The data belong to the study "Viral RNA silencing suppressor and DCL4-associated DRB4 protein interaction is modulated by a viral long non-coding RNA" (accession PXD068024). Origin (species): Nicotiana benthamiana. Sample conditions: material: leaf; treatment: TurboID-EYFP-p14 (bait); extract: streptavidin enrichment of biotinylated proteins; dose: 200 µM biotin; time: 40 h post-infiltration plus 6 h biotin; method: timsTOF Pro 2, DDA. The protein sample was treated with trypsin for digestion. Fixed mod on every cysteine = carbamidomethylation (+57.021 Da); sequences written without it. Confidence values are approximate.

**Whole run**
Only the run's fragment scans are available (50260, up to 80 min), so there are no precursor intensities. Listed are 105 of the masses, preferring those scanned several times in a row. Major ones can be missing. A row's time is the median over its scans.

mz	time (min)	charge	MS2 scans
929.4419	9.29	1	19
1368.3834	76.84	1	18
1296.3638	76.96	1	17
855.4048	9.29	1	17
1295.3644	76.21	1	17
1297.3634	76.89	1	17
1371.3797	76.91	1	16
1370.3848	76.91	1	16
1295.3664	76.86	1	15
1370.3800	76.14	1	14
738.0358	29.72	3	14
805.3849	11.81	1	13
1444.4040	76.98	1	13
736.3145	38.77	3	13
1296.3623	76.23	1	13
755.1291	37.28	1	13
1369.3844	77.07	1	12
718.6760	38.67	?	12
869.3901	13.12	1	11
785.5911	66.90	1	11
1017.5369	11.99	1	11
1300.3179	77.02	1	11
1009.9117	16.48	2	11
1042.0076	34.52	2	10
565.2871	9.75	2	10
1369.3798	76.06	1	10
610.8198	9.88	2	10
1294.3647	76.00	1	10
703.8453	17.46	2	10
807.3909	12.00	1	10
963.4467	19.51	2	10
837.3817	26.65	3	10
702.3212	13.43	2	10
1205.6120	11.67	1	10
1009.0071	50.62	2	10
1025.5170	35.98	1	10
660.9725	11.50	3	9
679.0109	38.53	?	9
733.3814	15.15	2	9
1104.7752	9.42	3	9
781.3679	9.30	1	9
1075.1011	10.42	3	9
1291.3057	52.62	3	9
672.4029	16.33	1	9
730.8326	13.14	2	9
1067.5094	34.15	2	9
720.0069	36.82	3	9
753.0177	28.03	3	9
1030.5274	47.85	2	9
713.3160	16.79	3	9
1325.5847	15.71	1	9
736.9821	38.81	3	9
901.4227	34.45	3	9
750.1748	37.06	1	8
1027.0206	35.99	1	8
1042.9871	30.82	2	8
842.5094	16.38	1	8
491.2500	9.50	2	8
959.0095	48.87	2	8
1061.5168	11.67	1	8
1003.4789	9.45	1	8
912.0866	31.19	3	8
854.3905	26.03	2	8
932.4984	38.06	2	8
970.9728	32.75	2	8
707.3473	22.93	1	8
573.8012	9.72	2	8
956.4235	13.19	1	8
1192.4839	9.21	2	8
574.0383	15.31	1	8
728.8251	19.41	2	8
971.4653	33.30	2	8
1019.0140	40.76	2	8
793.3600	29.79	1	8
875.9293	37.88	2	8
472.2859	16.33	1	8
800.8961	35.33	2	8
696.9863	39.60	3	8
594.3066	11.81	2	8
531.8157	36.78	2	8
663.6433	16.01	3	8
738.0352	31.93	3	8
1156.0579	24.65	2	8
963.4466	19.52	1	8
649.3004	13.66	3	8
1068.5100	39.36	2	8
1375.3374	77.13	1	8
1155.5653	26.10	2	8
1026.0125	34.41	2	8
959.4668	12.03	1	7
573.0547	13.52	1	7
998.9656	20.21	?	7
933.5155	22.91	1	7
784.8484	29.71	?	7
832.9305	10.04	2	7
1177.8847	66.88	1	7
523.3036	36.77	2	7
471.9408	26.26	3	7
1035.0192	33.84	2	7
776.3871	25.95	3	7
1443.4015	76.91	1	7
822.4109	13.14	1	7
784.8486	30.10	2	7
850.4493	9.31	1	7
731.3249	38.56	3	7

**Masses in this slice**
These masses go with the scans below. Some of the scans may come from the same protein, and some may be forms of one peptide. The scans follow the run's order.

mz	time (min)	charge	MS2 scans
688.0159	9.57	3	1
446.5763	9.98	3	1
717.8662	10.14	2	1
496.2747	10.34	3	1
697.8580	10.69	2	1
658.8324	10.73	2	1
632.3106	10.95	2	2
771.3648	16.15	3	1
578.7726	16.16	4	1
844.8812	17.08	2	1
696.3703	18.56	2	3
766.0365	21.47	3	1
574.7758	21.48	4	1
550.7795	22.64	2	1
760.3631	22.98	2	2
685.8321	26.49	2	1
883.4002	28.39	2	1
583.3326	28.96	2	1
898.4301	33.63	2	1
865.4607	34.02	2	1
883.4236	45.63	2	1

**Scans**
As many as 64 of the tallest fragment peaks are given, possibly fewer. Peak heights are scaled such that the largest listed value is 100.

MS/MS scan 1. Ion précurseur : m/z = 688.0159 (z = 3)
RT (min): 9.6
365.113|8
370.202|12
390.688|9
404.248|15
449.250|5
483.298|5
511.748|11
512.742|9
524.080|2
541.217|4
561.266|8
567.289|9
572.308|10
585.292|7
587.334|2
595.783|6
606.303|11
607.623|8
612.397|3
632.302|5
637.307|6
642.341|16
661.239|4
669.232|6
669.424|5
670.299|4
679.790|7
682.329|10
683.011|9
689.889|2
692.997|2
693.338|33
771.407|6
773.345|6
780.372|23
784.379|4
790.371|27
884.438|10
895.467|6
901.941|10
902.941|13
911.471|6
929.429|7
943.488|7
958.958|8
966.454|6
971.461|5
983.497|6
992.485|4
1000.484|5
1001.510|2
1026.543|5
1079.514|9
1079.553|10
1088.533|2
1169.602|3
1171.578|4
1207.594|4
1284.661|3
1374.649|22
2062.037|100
Sequence: LQQLKDEQGELSSSDEKK (confidence 0.99)
Source protein: Regulator of nonsense transcripts 1 homolog (LOC104239569, A0A1U7XSD4, Nicotiana sylvestris)
Interpreted peaks: 370.202 is b3 | 390.688 is y7 2+ | 404.248 is y3 | 483.298 is b4 | 511.748 is y9 2+ | 585.292 is b10 2+ | 595.783 is y11-NH3 2+ | 606.303 is y5 | 682.329 is precursor-NH3 3+ | 693.338 is y6 | 780.372 is y7 | 790.371 is y14 2+ | 901.941 is y16-H2O 2+ | 966.454 is y17-NH3 2+ | 983.497 is b8 | 1079.514 is y10 | 1169.602 is b10 | 1207.594 is y11

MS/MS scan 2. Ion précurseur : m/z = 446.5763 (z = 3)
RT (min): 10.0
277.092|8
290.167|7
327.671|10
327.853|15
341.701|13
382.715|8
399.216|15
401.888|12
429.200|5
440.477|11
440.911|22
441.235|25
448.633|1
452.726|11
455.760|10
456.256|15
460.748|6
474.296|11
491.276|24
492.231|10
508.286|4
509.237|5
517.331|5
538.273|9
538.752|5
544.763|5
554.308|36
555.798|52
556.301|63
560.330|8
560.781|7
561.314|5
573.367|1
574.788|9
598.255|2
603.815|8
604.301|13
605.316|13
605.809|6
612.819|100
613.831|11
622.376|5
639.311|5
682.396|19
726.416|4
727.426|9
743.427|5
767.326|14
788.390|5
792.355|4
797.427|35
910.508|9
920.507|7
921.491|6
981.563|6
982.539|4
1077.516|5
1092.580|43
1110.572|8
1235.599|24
Sequence: LNEALDKHLER (confidence 0.99)
Source protein: Casein kinase II subunit beta (LOC104242763, A0A1U7YA64, Nicotiana sylvestris)
Interpreted peaks: 327.853 is y8 3+ | 341.701 is y5 2+ | 399.216 is y6 2+ | 429.200 is int(EALD) | 452.726 is b8-NH3 2+ | 455.760 is y7 2+ | 491.276 is y8 2+ | 508.286 is int(KHLE) | 554.308 is y4 | 555.798 is y9 2+ | 556.301 is y9 2+ M+1 | 603.815 is y10-H2O 2+ | 604.301 is y10-NH3 2+ | 612.819 is y10 2+ | 682.396 is y5 | 797.427 is y6 | 910.508 is y7 | 921.491 is b8 | 981.563 is y8 | 1092.580 is y9-H2O | 1110.572 is y9

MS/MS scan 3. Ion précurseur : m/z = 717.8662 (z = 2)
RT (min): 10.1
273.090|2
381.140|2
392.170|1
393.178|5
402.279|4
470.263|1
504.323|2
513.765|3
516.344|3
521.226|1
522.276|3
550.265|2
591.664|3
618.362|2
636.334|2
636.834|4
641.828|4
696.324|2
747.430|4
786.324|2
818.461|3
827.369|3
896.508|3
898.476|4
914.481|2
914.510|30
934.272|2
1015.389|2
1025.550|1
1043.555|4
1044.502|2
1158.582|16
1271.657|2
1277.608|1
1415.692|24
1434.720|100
Sequence: YLDEPAQDTVKR (confidence 0.99)
Source protein: Guanosine nucleotide diphosphate dissociation inhibitor (LOC104210726, A0A1U7UZ28, Nicotiana sylvestris)
Interpreted peaks: 402.279 is y3 | 513.765 is y9-NH3 2+ | 521.226 is b4 | 522.276 is y9 2+ | 618.362 is y5 | 636.334 is y11 2+ | 896.508 is y8-H2O | 914.510 is y8 | 1025.550 is y9-H2O | 1043.555 is y9 | 1158.582 is y10 | 1271.657 is y11 | 1434.720 is precursor

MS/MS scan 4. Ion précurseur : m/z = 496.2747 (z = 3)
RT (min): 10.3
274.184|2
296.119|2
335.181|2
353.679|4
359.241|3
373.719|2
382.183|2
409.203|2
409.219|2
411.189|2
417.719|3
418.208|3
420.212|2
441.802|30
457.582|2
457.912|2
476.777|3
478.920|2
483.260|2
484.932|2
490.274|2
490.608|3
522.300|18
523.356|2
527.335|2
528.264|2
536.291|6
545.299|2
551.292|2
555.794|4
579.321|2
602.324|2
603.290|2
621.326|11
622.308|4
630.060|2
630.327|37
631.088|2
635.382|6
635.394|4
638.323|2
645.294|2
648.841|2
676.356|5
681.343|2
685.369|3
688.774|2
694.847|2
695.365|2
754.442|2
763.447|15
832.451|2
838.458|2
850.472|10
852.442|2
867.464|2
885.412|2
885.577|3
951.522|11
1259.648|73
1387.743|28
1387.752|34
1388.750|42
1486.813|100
Sequence: VKGGGHTSQIYAIR (confidence 0.99)
Source protein: 40S ribosomal protein S16 (LOC104212299, A0A1U7VDB6, Nicotiana sylvestris)
Interpreted peaks: 353.679 is b8-H2O 2+ | 359.241 is y3 | 373.719 is y6-NH3 2+ | 417.719 is b9-H2O 2+ | 418.208 is b9-NH3 2+ | 483.260 is b10 2+ | 490.274 is precursor-H2O 3+ | 490.608 is precursor-NH3 3+ | 522.300 is y4 | 536.291 is b6 | 555.794 is b11-H2O 2+ | 621.326 is y12-H2O 2+ | 630.327 is y12 2+ | 635.382 is y5 | 685.369 is y13-H2O 2+ | 763.447 is y6 | 832.451 is y7-H2O | 850.472 is y7 | 852.442 is b9 | 951.522 is y8 | 1259.648 is y12 | 1387.743 is y13 | 1388.750 is y13 M+1 | 1486.813 is precursor

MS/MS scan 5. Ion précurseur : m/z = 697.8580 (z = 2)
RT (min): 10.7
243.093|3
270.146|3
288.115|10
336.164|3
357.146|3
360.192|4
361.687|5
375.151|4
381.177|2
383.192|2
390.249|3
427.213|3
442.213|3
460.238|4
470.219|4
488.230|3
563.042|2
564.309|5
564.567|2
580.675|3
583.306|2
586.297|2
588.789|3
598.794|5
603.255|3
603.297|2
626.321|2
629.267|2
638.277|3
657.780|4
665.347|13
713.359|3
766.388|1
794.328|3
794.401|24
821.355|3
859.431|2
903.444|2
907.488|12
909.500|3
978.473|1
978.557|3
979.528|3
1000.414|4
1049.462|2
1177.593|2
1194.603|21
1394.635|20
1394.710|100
Sequence: SISEAIETSSSKR (confidence 0.99)
Source protein: rRNA biogenesis protein RRP5 isoform X1 (LOC107783659, A0AC58U0Z8, Nicotiana tabacum)
Interpreted peaks: 270.146 is b3-H2O | 390.249 is y3 | 460.238 is a5 | 470.219 is b5-H2O | 488.230 is b5 | 564.309 is y5 | 583.306 is b6-H2O | 588.789 is y11-H2O 2+ | 665.347 is y6 | 794.401 is y7 | 907.488 is y8 | 1177.593 is y11-NH3 | 1194.603 is y11 | 1394.710 is precursor

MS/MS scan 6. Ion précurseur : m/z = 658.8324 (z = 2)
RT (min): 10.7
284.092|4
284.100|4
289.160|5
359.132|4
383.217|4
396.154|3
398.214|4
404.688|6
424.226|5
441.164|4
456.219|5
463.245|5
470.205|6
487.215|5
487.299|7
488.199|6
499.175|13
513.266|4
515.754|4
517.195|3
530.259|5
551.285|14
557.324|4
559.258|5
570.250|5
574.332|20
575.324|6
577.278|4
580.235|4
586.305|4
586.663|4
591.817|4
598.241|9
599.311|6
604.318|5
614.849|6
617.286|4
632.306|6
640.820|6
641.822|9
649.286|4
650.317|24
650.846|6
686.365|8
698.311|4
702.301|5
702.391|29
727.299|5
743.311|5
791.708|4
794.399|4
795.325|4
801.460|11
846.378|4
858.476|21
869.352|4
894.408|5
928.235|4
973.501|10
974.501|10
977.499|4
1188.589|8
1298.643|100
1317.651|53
Sequence: QSQDGVQSVVNR (confidence 0.99)
Source protein: rRNA biogenesis protein RRP5 isoform X1 (LOC107783659, A0AC58U0Z8, Nicotiana tabacum)
Interpreted peaks: 289.160 is y2 | 487.299 is y4 | 499.175 is b5-NH3 | 551.285 is y10 2+ | 574.332 is y5 | 598.241 is b6-NH3 | 650.317 is precursor-NH3 2+ | 702.391 is y6 | 801.460 is y7 | 858.476 is y8 | 973.501 is y9 | 974.501 is y9 M+1 | 1188.589 is y11

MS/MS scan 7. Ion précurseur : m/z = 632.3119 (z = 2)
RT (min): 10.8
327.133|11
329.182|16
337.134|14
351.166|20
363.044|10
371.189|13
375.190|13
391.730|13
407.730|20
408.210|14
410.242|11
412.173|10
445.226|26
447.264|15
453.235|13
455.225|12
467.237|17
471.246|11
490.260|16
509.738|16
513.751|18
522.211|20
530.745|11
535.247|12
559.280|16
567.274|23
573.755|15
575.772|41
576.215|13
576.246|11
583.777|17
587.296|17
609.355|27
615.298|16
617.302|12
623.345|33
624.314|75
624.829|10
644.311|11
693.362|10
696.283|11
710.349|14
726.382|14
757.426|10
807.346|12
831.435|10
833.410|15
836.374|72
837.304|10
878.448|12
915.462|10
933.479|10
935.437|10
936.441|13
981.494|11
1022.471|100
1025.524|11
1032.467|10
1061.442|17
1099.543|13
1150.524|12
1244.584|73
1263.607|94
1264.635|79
Sequence: LQSVDSGSSDLR (confidence 0.90)
Source protein: rRNA biogenesis protein RRP5 isoform X1 (LOC107783659, A0AC58U0Z8, Nicotiana tabacum)
Interpreted peaks: 329.182 is b3 | 410.242 is b4-H2O | 490.260 is y4 | 559.280 is y5-H2O | 575.772 is y11 2+ | 836.374 is y8 | 935.437 is y9 | 1022.471 is y10 | 1150.524 is y11 | 1263.607 is precursor

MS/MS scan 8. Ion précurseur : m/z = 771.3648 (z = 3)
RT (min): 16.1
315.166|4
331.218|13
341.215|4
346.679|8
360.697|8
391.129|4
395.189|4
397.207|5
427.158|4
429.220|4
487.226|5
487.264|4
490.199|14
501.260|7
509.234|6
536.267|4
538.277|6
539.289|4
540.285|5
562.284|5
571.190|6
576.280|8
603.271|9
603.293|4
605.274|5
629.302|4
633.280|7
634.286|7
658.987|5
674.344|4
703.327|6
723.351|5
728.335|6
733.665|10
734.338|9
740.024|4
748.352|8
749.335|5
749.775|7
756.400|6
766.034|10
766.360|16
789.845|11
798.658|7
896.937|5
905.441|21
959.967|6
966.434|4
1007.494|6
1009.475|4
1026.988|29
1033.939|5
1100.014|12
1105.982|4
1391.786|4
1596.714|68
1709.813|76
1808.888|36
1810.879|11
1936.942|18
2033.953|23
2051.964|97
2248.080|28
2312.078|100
Sequence: LM(+15.99)DQVITVEYANKDDDDRR (confidence 0.99)
Source protein: Serine/arginine-rich splicing factor RS31-like isoform X1 (LOC104215740, A0A1U7VPW1, Nicotiana sylvestris)
Interpreted peaks: 331.218 is y2 | 391.129 is int(M(+15.99)DQ) | 429.220 is y3-NH3 | 490.199 is int(M(+15.99)DQV) | 603.271 is b5 | 634.286 is y10 2+ | 748.352 is y12 2+ | 959.967 is y16-H2O 2+ | 1100.014 is y18 2+ | 1596.714 is y13 | 1709.813 is y14 | 1808.888 is y15 | 1936.942 is y16 | 2033.953 is y17-H2O | 2051.964 is y17 | 2312.078 is precursor

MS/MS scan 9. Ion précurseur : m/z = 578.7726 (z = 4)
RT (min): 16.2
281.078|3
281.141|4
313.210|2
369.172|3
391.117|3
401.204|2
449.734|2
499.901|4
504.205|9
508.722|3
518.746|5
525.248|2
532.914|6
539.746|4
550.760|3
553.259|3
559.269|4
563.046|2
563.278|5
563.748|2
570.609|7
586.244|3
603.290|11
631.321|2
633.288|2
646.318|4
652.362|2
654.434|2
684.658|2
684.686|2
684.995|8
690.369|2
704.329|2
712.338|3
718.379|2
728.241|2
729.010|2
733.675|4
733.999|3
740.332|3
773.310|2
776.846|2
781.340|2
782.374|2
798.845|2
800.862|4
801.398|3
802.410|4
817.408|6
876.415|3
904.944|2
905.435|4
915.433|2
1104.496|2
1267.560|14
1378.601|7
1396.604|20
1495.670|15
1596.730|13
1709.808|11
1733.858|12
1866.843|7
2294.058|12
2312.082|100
Sequence: LM(+15.99)DQVITVEYANKDDDDRR (confidence 0.99)
Source protein: Serine/arginine-rich splicing factor RS31-like isoform X1 (LOC104215740, A0A1U7VPW1, Nicotiana sylvestris)
Interpreted peaks: 281.141 is y4 2+ | 313.210 is y2-H2O | 504.205 is b4 | 508.722 is y8-NH3 2+ | 532.914 is y13 3+ | 570.609 is y14 3+ | 586.244 is b5-NH3 | 603.290 is b5 | 646.318 is y16 3+ | 684.658 is y17 3+ | 733.675 is y18 3+ | 773.310 is y6-H2O | 817.408 is b7 | 876.415 is b15 2+ | 904.944 is y15 2+ | 1104.496 is y9 | 1267.560 is y10 | 1378.601 is y11-H2O | 1396.604 is y11 | 1495.670 is y12 | 1596.730 is y13 | 1709.808 is y14 | 1866.843 is b16 | 2312.082 is precursor

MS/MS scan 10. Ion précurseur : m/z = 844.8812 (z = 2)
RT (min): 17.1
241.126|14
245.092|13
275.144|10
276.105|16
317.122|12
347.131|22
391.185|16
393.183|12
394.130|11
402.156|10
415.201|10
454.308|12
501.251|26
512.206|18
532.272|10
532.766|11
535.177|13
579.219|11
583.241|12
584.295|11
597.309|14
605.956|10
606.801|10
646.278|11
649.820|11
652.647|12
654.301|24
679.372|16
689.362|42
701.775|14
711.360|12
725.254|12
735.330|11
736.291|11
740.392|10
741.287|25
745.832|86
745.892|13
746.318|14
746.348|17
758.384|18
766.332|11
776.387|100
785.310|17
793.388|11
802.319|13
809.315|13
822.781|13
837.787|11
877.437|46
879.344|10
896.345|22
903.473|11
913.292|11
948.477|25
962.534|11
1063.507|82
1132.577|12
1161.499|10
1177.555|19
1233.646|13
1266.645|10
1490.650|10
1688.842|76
Sequence: NSYFNDATSGETNIR (confidence 0.90)
Source protein: rRNA biogenesis protein RRP5 isoform X1 (LOC107783659, A0AC58U0Z8, Nicotiana tabacum)
Interpreted peaks: 347.131 is b3-H2O | 512.206 is b4 | 654.301 is y12-NH3 2+ | 689.362 is y6 | 735.330 is y13-H2O 2+ | 741.287 is b6 | 758.384 is y7-H2O | 776.387 is y7 | 877.437 is y8 | 896.345 is b8-NH3 | 948.477 is y9 | 1063.507 is y10 | 1177.555 is y11

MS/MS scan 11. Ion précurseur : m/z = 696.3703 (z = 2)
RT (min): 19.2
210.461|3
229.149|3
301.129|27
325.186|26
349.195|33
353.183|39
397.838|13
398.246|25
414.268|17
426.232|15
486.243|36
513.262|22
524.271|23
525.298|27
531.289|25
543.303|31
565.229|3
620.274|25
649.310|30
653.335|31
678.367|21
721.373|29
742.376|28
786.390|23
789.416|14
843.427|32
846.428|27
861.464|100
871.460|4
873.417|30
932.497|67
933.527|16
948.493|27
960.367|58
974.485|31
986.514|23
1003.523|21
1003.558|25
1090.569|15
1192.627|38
Sequence: TVTSAAIVYHMAK (confidence 0.99)
Source protein: Regulator of nonsense transcripts 1 homolog (LOC104239569, A0A1U7XSD4, Nicotiana sylvestris)
Interpreted peaks: 349.195 is y3 | 486.243 is y4 | 513.262 is b6-H2O | 649.310 is y5 | 861.464 is y7 | 932.497 is y8 | 986.514 is y9-NH3 | 1003.523 is y9 | 1090.569 is y10

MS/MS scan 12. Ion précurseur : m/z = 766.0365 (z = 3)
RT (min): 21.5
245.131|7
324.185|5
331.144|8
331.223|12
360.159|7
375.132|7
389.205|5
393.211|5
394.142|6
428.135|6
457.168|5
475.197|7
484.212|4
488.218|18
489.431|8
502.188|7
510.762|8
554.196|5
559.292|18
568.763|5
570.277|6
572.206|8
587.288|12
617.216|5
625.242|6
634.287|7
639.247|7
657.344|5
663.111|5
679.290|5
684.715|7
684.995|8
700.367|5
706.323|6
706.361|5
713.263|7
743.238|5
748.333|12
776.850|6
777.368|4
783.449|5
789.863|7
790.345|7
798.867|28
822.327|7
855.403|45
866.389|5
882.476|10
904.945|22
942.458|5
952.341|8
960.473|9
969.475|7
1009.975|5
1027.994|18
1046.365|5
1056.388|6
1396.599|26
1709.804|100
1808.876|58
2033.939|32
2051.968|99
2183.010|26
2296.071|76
Compared with scan 9, the neutral mass is about 15.97 Da lighter. Recurring here: scan 9's y11, y14 and y15 2+.
Sequence: LMDQVITVEYANKDDDDRR (confidence 0.99)
Source protein: Serine/arginine-rich splicing factor RS31-like isoform X1 (LOC104215740, A0A1U7VPW1, Nicotiana sylvestris)
Interpreted peaks: 245.131 is b2 | 331.223 is y2 | 360.159 is b3 | 375.132 is int(MDQ) | 488.218 is b4 | 502.188 is int(DDDR) | 559.292 is a5 | 587.288 is b5 | 634.287 is y10 2+ | 700.367 is b6 | 748.333 is y12 2+ | 789.863 is y13-H2O 2+ | 790.345 is y13-NH3 2+ | 798.867 is y13 2+ | 855.403 is y14 2+ | 882.476 is b8-H2O | 904.945 is y15 2+ | 960.473 is y16-NH3 2+ | 1396.599 is y11 | 1709.804 is y14 | 1808.876 is y15 | 2033.939 is y17-H2O | 2051.968 is y17 | 2183.010 is y18

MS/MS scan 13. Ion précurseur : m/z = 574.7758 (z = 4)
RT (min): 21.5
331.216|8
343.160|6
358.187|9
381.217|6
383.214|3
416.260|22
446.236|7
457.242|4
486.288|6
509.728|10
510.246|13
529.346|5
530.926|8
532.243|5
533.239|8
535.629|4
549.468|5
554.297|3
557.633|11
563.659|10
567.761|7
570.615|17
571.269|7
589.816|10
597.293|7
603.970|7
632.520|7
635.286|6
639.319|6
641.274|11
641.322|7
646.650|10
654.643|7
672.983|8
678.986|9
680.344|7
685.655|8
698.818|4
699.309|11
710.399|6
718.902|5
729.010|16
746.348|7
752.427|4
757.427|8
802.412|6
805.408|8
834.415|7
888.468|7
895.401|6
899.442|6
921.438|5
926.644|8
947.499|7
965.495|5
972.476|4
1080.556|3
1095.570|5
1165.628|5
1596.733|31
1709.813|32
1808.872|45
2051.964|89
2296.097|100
Same neutral mass as scan 12, in a different charge state and at about the same time. The peaks in common include scan 12's y2, y14, y15 and y17.
Sequence: LMDQVITVEYANKDDDDRR (confidence 0.90)
Source protein: Serine/arginine-rich splicing factor RS31-like isoform X1 (LOC104215740, A0A1U7VPW1, Nicotiana sylvestris)
Interpreted peaks: 331.216 is y2 | 343.160 is int(DQV) | 570.615 is y14 3+ | 698.818 is y11 2+ | 1596.733 is y13 | 1709.813 is y14 | 1808.872 is y15 | 2051.964 is y17 | 2296.097 is precursor

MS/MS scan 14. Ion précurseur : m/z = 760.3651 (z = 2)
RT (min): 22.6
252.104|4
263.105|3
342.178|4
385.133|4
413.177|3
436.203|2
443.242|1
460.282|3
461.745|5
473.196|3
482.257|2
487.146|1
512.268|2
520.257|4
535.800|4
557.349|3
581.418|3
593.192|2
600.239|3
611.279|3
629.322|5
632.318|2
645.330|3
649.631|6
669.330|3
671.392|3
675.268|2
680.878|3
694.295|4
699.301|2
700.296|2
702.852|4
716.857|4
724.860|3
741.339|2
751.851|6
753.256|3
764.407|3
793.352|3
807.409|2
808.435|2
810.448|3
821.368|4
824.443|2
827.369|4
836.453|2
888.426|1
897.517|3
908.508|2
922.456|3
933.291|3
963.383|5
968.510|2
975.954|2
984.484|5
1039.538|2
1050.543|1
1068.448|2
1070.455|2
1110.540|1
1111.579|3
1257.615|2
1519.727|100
Sequence: DFFSTNHNPVSVR (confidence 0.99)
Source protein: 28 kDa ribonucleoprotein, chloroplastic (LOC104227524, A0A1U7WDN5, Nicotiana sylvestris)
Interpreted peaks: 263.105 is b2 | 460.282 is y4 | 461.745 is y8 2+ | 473.196 is b8-H2O 2+ | 512.268 is y9 2+ | 557.349 is y5 | 629.322 is y11 2+ | 671.392 is y6 | 694.295 is b6-H2O | 702.852 is y12 2+ | 751.851 is precursor-NH3 2+ | 808.435 is y7 | 963.383 is b8 | 1257.615 is y11 | 1519.727 is precursor

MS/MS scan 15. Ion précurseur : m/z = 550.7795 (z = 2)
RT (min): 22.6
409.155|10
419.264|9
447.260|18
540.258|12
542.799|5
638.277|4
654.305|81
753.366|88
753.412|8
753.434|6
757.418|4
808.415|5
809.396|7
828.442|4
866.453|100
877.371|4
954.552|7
Sequence: AYIVNYMAR (confidence 0.99)
Source protein: Regulator of nonsense transcripts 1 homolog (LOC104239569, A0A1U7XSD4, Nicotiana sylvestris)
Interpreted peaks: 409.155 is int(NYM) | 419.264 is a4 | 447.260 is b4 | 540.258 is y4 | 654.305 is y5 | 753.366 is y6 | 866.453 is y7

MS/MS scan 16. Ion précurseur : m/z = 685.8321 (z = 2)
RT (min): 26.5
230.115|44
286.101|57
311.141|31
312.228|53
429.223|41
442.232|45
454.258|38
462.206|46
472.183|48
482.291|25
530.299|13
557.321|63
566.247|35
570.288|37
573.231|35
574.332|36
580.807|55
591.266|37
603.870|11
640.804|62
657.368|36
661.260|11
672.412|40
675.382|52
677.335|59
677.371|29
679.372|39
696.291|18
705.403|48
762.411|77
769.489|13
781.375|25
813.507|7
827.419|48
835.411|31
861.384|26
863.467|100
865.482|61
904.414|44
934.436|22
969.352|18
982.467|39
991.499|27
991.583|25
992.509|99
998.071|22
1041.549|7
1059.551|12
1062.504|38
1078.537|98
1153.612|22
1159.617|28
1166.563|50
Sequence: GFSSETSPLNFGK (confidence 0.90)
Source protein: Uncharacterized protein LOC104220743 (LOC104220743, A0A1U7VUE3, Nicotiana sylvestris)
Interpreted peaks: 675.382 is y6 | 696.291 is b7 | 762.411 is y7 | 863.467 is y8 | 992.509 is y9 | 1062.504 is y10-NH3 | 1166.563 is y11

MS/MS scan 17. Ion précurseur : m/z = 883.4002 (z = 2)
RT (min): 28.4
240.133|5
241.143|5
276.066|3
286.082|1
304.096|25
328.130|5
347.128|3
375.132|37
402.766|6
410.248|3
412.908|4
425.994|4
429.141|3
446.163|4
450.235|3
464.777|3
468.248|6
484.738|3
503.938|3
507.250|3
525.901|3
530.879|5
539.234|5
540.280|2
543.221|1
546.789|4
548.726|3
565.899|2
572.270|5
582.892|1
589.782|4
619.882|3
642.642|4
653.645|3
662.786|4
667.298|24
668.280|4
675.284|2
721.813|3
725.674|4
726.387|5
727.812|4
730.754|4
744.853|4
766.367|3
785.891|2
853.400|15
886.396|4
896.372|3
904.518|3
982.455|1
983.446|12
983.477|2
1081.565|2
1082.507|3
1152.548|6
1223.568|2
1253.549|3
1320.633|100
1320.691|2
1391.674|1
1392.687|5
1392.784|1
Sequence: (+42.01)-M(+15.99)NAAPAAVESVQCFGR (confidence 0.99)
Source protein: 40S ribosomal protein S16 (LOC104212299, A0A1U7VDB6, Nicotiana sylvestris)
Interpreted peaks: 240.133 is int(AAP) | 286.082 is b2-H2O | 304.096 is b2 | 375.132 is b3 | 429.141 is b4-NH3 | 446.163 is b4 | 468.248 is int(PAAVE) | 539.234 is y4 | 543.221 is b5 | 667.298 is y5 | 668.280 is b7-NH3 | 766.367 is y6 | 853.400 is y7 | 896.372 is b9-NH3 | 982.455 is y8 | 1152.548 is y10 | 1223.568 is y11 | 1320.633 is y12 | 1391.674 is y13

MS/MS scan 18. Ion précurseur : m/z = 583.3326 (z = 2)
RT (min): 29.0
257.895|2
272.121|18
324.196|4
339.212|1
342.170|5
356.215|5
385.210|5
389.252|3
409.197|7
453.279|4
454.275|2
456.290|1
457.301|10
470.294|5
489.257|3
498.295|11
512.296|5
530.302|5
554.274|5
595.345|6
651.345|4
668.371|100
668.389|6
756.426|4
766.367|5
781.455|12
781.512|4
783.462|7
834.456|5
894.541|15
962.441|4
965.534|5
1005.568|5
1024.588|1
Sequence: AAELLPDPALR (confidence 0.99)
Source protein: Protease Do-like 7 (LOC107777755, A0AC58T2H8, Nicotiana tabacum)
Interpreted peaks: 272.121 is b3 | 356.215 is int(ELL) | 385.210 is b4 | 456.290 is y4 | 470.294 is a5 | 498.295 is b5 | 512.296 is y9 2+ | 595.345 is b6 | 651.345 is y6-NH3 | 668.371 is y6 | 781.455 is y7 | 894.541 is y8 | 1005.568 is y9-H2O

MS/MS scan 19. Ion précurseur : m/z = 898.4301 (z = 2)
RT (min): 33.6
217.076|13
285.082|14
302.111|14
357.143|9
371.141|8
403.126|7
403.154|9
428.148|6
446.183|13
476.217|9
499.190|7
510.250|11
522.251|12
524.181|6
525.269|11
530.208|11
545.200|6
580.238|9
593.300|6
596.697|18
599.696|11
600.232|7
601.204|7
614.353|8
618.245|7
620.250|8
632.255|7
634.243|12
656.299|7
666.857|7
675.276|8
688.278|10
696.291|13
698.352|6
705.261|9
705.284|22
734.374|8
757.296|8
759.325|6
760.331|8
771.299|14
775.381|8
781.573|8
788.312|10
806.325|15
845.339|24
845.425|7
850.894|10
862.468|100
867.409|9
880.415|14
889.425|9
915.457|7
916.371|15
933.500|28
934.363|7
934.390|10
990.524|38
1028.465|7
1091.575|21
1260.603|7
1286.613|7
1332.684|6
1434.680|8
Sequence: GSWDTSATGAPAALFDTK (confidence 0.90)
Source protein: Chitinase-3-like protein 1 (LOC104220909, A0A1U7VQJ5, Nicotiana sylvestris)
Interpreted peaks: 302.111 is int(WD) | 428.148 is b4-H2O | 510.250 is y4 | 634.243 is b6 | 705.284 is b7 | 788.312 is b8-H2O | 806.325 is b8 | 845.339 is b9-H2O | 845.425 is y8-NH3 | 862.468 is y8 | 889.425 is precursor-H2O 2+ | 916.371 is b10-H2O | 933.500 is y9 | 934.390 is b10 | 990.524 is y10 | 1091.575 is y11 | 1286.613 is b14 | 1332.684 is y14-H2O

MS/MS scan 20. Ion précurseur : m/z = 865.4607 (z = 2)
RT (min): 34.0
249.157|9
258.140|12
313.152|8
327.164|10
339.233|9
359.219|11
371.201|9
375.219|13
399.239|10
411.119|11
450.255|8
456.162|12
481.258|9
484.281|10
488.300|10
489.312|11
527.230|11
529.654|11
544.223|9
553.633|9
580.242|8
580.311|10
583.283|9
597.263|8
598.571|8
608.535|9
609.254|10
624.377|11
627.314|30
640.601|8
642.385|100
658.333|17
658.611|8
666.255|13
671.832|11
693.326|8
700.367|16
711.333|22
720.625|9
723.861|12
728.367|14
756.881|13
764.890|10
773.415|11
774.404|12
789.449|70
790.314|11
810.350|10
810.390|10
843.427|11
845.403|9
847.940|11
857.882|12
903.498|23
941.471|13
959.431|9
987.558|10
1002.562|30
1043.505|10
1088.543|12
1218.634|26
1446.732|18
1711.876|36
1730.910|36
Sequence: LAVNNDTVNFPGLVEK (confidence 0.99)
Source protein: rRNA biogenesis protein RRP5 isoform X1 (LOC107783659, A0AC58U0Z8, Nicotiana tabacum)
Interpreted peaks: 258.140 is y2-H2O | 375.219 is y3 | 488.300 is y4 | 624.377 is y6-H2O | 627.314 is b6 | 642.385 is y6 | 658.333 is y12-NH3 2+ | 700.367 is a7 | 711.333 is b7-NH3 | 723.861 is y13 2+ | 728.367 is b7 | 764.890 is y14-NH3 2+ | 789.449 is y7 | 810.390 is b8-NH3 | 903.498 is y8 | 941.471 is b9 | 1002.562 is y9 | 1088.543 is b10 | 1218.634 is y11 | 1446.732 is y13

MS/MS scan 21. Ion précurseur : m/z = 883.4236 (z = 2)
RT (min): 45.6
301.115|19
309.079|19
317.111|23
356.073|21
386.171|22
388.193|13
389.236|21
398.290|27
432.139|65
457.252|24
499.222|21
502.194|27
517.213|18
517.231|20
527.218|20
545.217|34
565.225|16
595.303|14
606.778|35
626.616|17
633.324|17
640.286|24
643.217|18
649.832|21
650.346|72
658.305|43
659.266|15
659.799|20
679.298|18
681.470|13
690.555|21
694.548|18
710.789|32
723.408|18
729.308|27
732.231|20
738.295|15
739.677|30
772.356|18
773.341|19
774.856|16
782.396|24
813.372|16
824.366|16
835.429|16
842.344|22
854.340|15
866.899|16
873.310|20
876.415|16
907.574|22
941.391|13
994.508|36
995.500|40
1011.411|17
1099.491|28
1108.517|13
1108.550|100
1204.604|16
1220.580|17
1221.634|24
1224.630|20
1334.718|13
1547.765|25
Sequence: DSNDILNSWAFNLEK (confidence 0.99)
Source protein: 26S proteasome non-ATPase regulatory subunit 12 homolog A-like (LOC104225999, A0A1U7W857, Nicotiana sylvestris)
Interpreted peaks: 317.111 is b3 | 389.236 is y3 | 432.139 is b4 | 517.231 is a5 | 527.218 is b5-H2O | 545.217 is b5 | 633.324 is y5-NH3 | 640.286 is b6-H2O | 650.346 is y5 | 658.305 is b6 | 772.356 is b7 | 782.396 is y13 2+ | 842.344 is b8-NH3 | 994.508 is y8 | 1099.491 is b10-NH3 | 1108.550 is y9 | 1204.604 is y10-NH3 | 1221.634 is y10 | 1334.718 is y11

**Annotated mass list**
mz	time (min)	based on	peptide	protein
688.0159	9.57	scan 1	LQQLKDEQGELSSSDEKK	Regulator of nonsense transcripts 1 homolog (A0A1U7XSD4)
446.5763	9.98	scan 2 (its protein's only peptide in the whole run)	LNEALDKHLER	Casein kinase II subunit beta (A0A1U7YA64) (rests on one peptide)
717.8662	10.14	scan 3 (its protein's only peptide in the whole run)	YLDEPAQDTVKR	Guanosine nucleotide diphosphate dissociation inhibitor (A0A1U7UZ28) (rests on one peptide)
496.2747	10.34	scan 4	VKGGGHTSQIYAIR	40S ribosomal protein S16 (A0A1U7VDB6)
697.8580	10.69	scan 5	SISEAIETSSSKR	rRNA biogenesis protein RRP5 isoform X1 (A0AC58U0Z8)
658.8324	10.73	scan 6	QSQDGVQSVVNR	rRNA biogenesis protein RRP5 isoform X1 (A0AC58U0Z8)
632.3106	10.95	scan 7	LQSVDSGSSDLR	rRNA biogenesis protein RRP5 isoform X1 (A0AC58U0Z8)
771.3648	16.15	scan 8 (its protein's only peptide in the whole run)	LM(+15.99)DQVITVEYANKDDDDRR	Serine/arginine-rich splicing factor RS31-like isoform X1 (A0A1U7VPW1) (rests on one peptide)
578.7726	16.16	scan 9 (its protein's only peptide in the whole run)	LM(+15.99)DQVITVEYANKDDDDRR	Serine/arginine-rich splicing factor RS31-like isoform X1 (A0A1U7VPW1) (rests on one peptide)
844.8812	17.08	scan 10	NSYFNDATSGETNIR	rRNA biogenesis protein RRP5 isoform X1 (A0AC58U0Z8)
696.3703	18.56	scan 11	TVTSAAIVYHMAK	Regulator of nonsense transcripts 1 homolog (A0A1U7XSD4)
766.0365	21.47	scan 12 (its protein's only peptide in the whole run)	LMDQVITVEYANKDDDDRR	Serine/arginine-rich splicing factor RS31-like isoform X1 (A0A1U7VPW1) (rests on one peptide)
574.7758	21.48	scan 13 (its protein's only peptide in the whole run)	LMDQVITVEYANKDDDDRR	Serine/arginine-rich splicing factor RS31-like isoform X1 (A0A1U7VPW1) (rests on one peptide)
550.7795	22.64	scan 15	AYIVNYMAR	Regulator of nonsense transcripts 1 homolog (A0A1U7XSD4)
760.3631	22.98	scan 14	DFFSTNHNPVSVR	28 kDa ribonucleoprotein, chloroplastic (A0A1U7WDN5)
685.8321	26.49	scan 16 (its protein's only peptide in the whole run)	GFSSETSPLNFGK	Uncharacterized protein LOC104220743 (A0A1U7VUE3) (rests on one peptide)
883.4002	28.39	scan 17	(+42.01)-M(+15.99)NAAPAAVESVQCFGR	40S ribosomal protein S16 (A0A1U7VDB6)
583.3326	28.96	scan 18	AAELLPDPALR	Protease Do-like 7 (A0AC58T2H8)
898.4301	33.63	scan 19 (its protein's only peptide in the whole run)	GSWDTSATGAPAALFDTK	Chitinase-3-like protein 1 (A0A1U7VQJ5) (rests on one peptide)
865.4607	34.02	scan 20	LAVNNDTVNFPGLVEK	rRNA biogenesis protein RRP5 isoform X1 (A0AC58U0Z8)
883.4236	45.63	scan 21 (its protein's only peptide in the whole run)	DSNDILNSWAFNLEK	26S proteasome non-ATPase regulatory subunit 12 homolog A-like (A0A1U7W857) (rests on one peptide)

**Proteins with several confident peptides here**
- Scans 1, 11 and 15: 3 peptides of Regulator of nonsense transcripts 1 homolog (LOC104239569, A0A1U7XSD4, Nicotiana sylvestris). These scans cover residues 519-531, 599-616 and 823-831 of its 1272 residues.
- Scans 4 and 17: 2 peptides of 40S ribosomal protein S16 (LOC104212299, A0A1U7VDB6, Nicotiana sylvestris). These scans cover residues 1-16 and 73-86 of its 147 residues.
- Scans 5, 6, 7, 10 and 20: 5 peptides of rRNA biogenesis protein RRP5 isoform X1 (LOC107783659, A0AC58U0Z8, Nicotiana tabacum). These scans cover residues 854-865, 1040-1052, 1353-1368, 1536-1550 and 1806-1817 of its 1934 residues.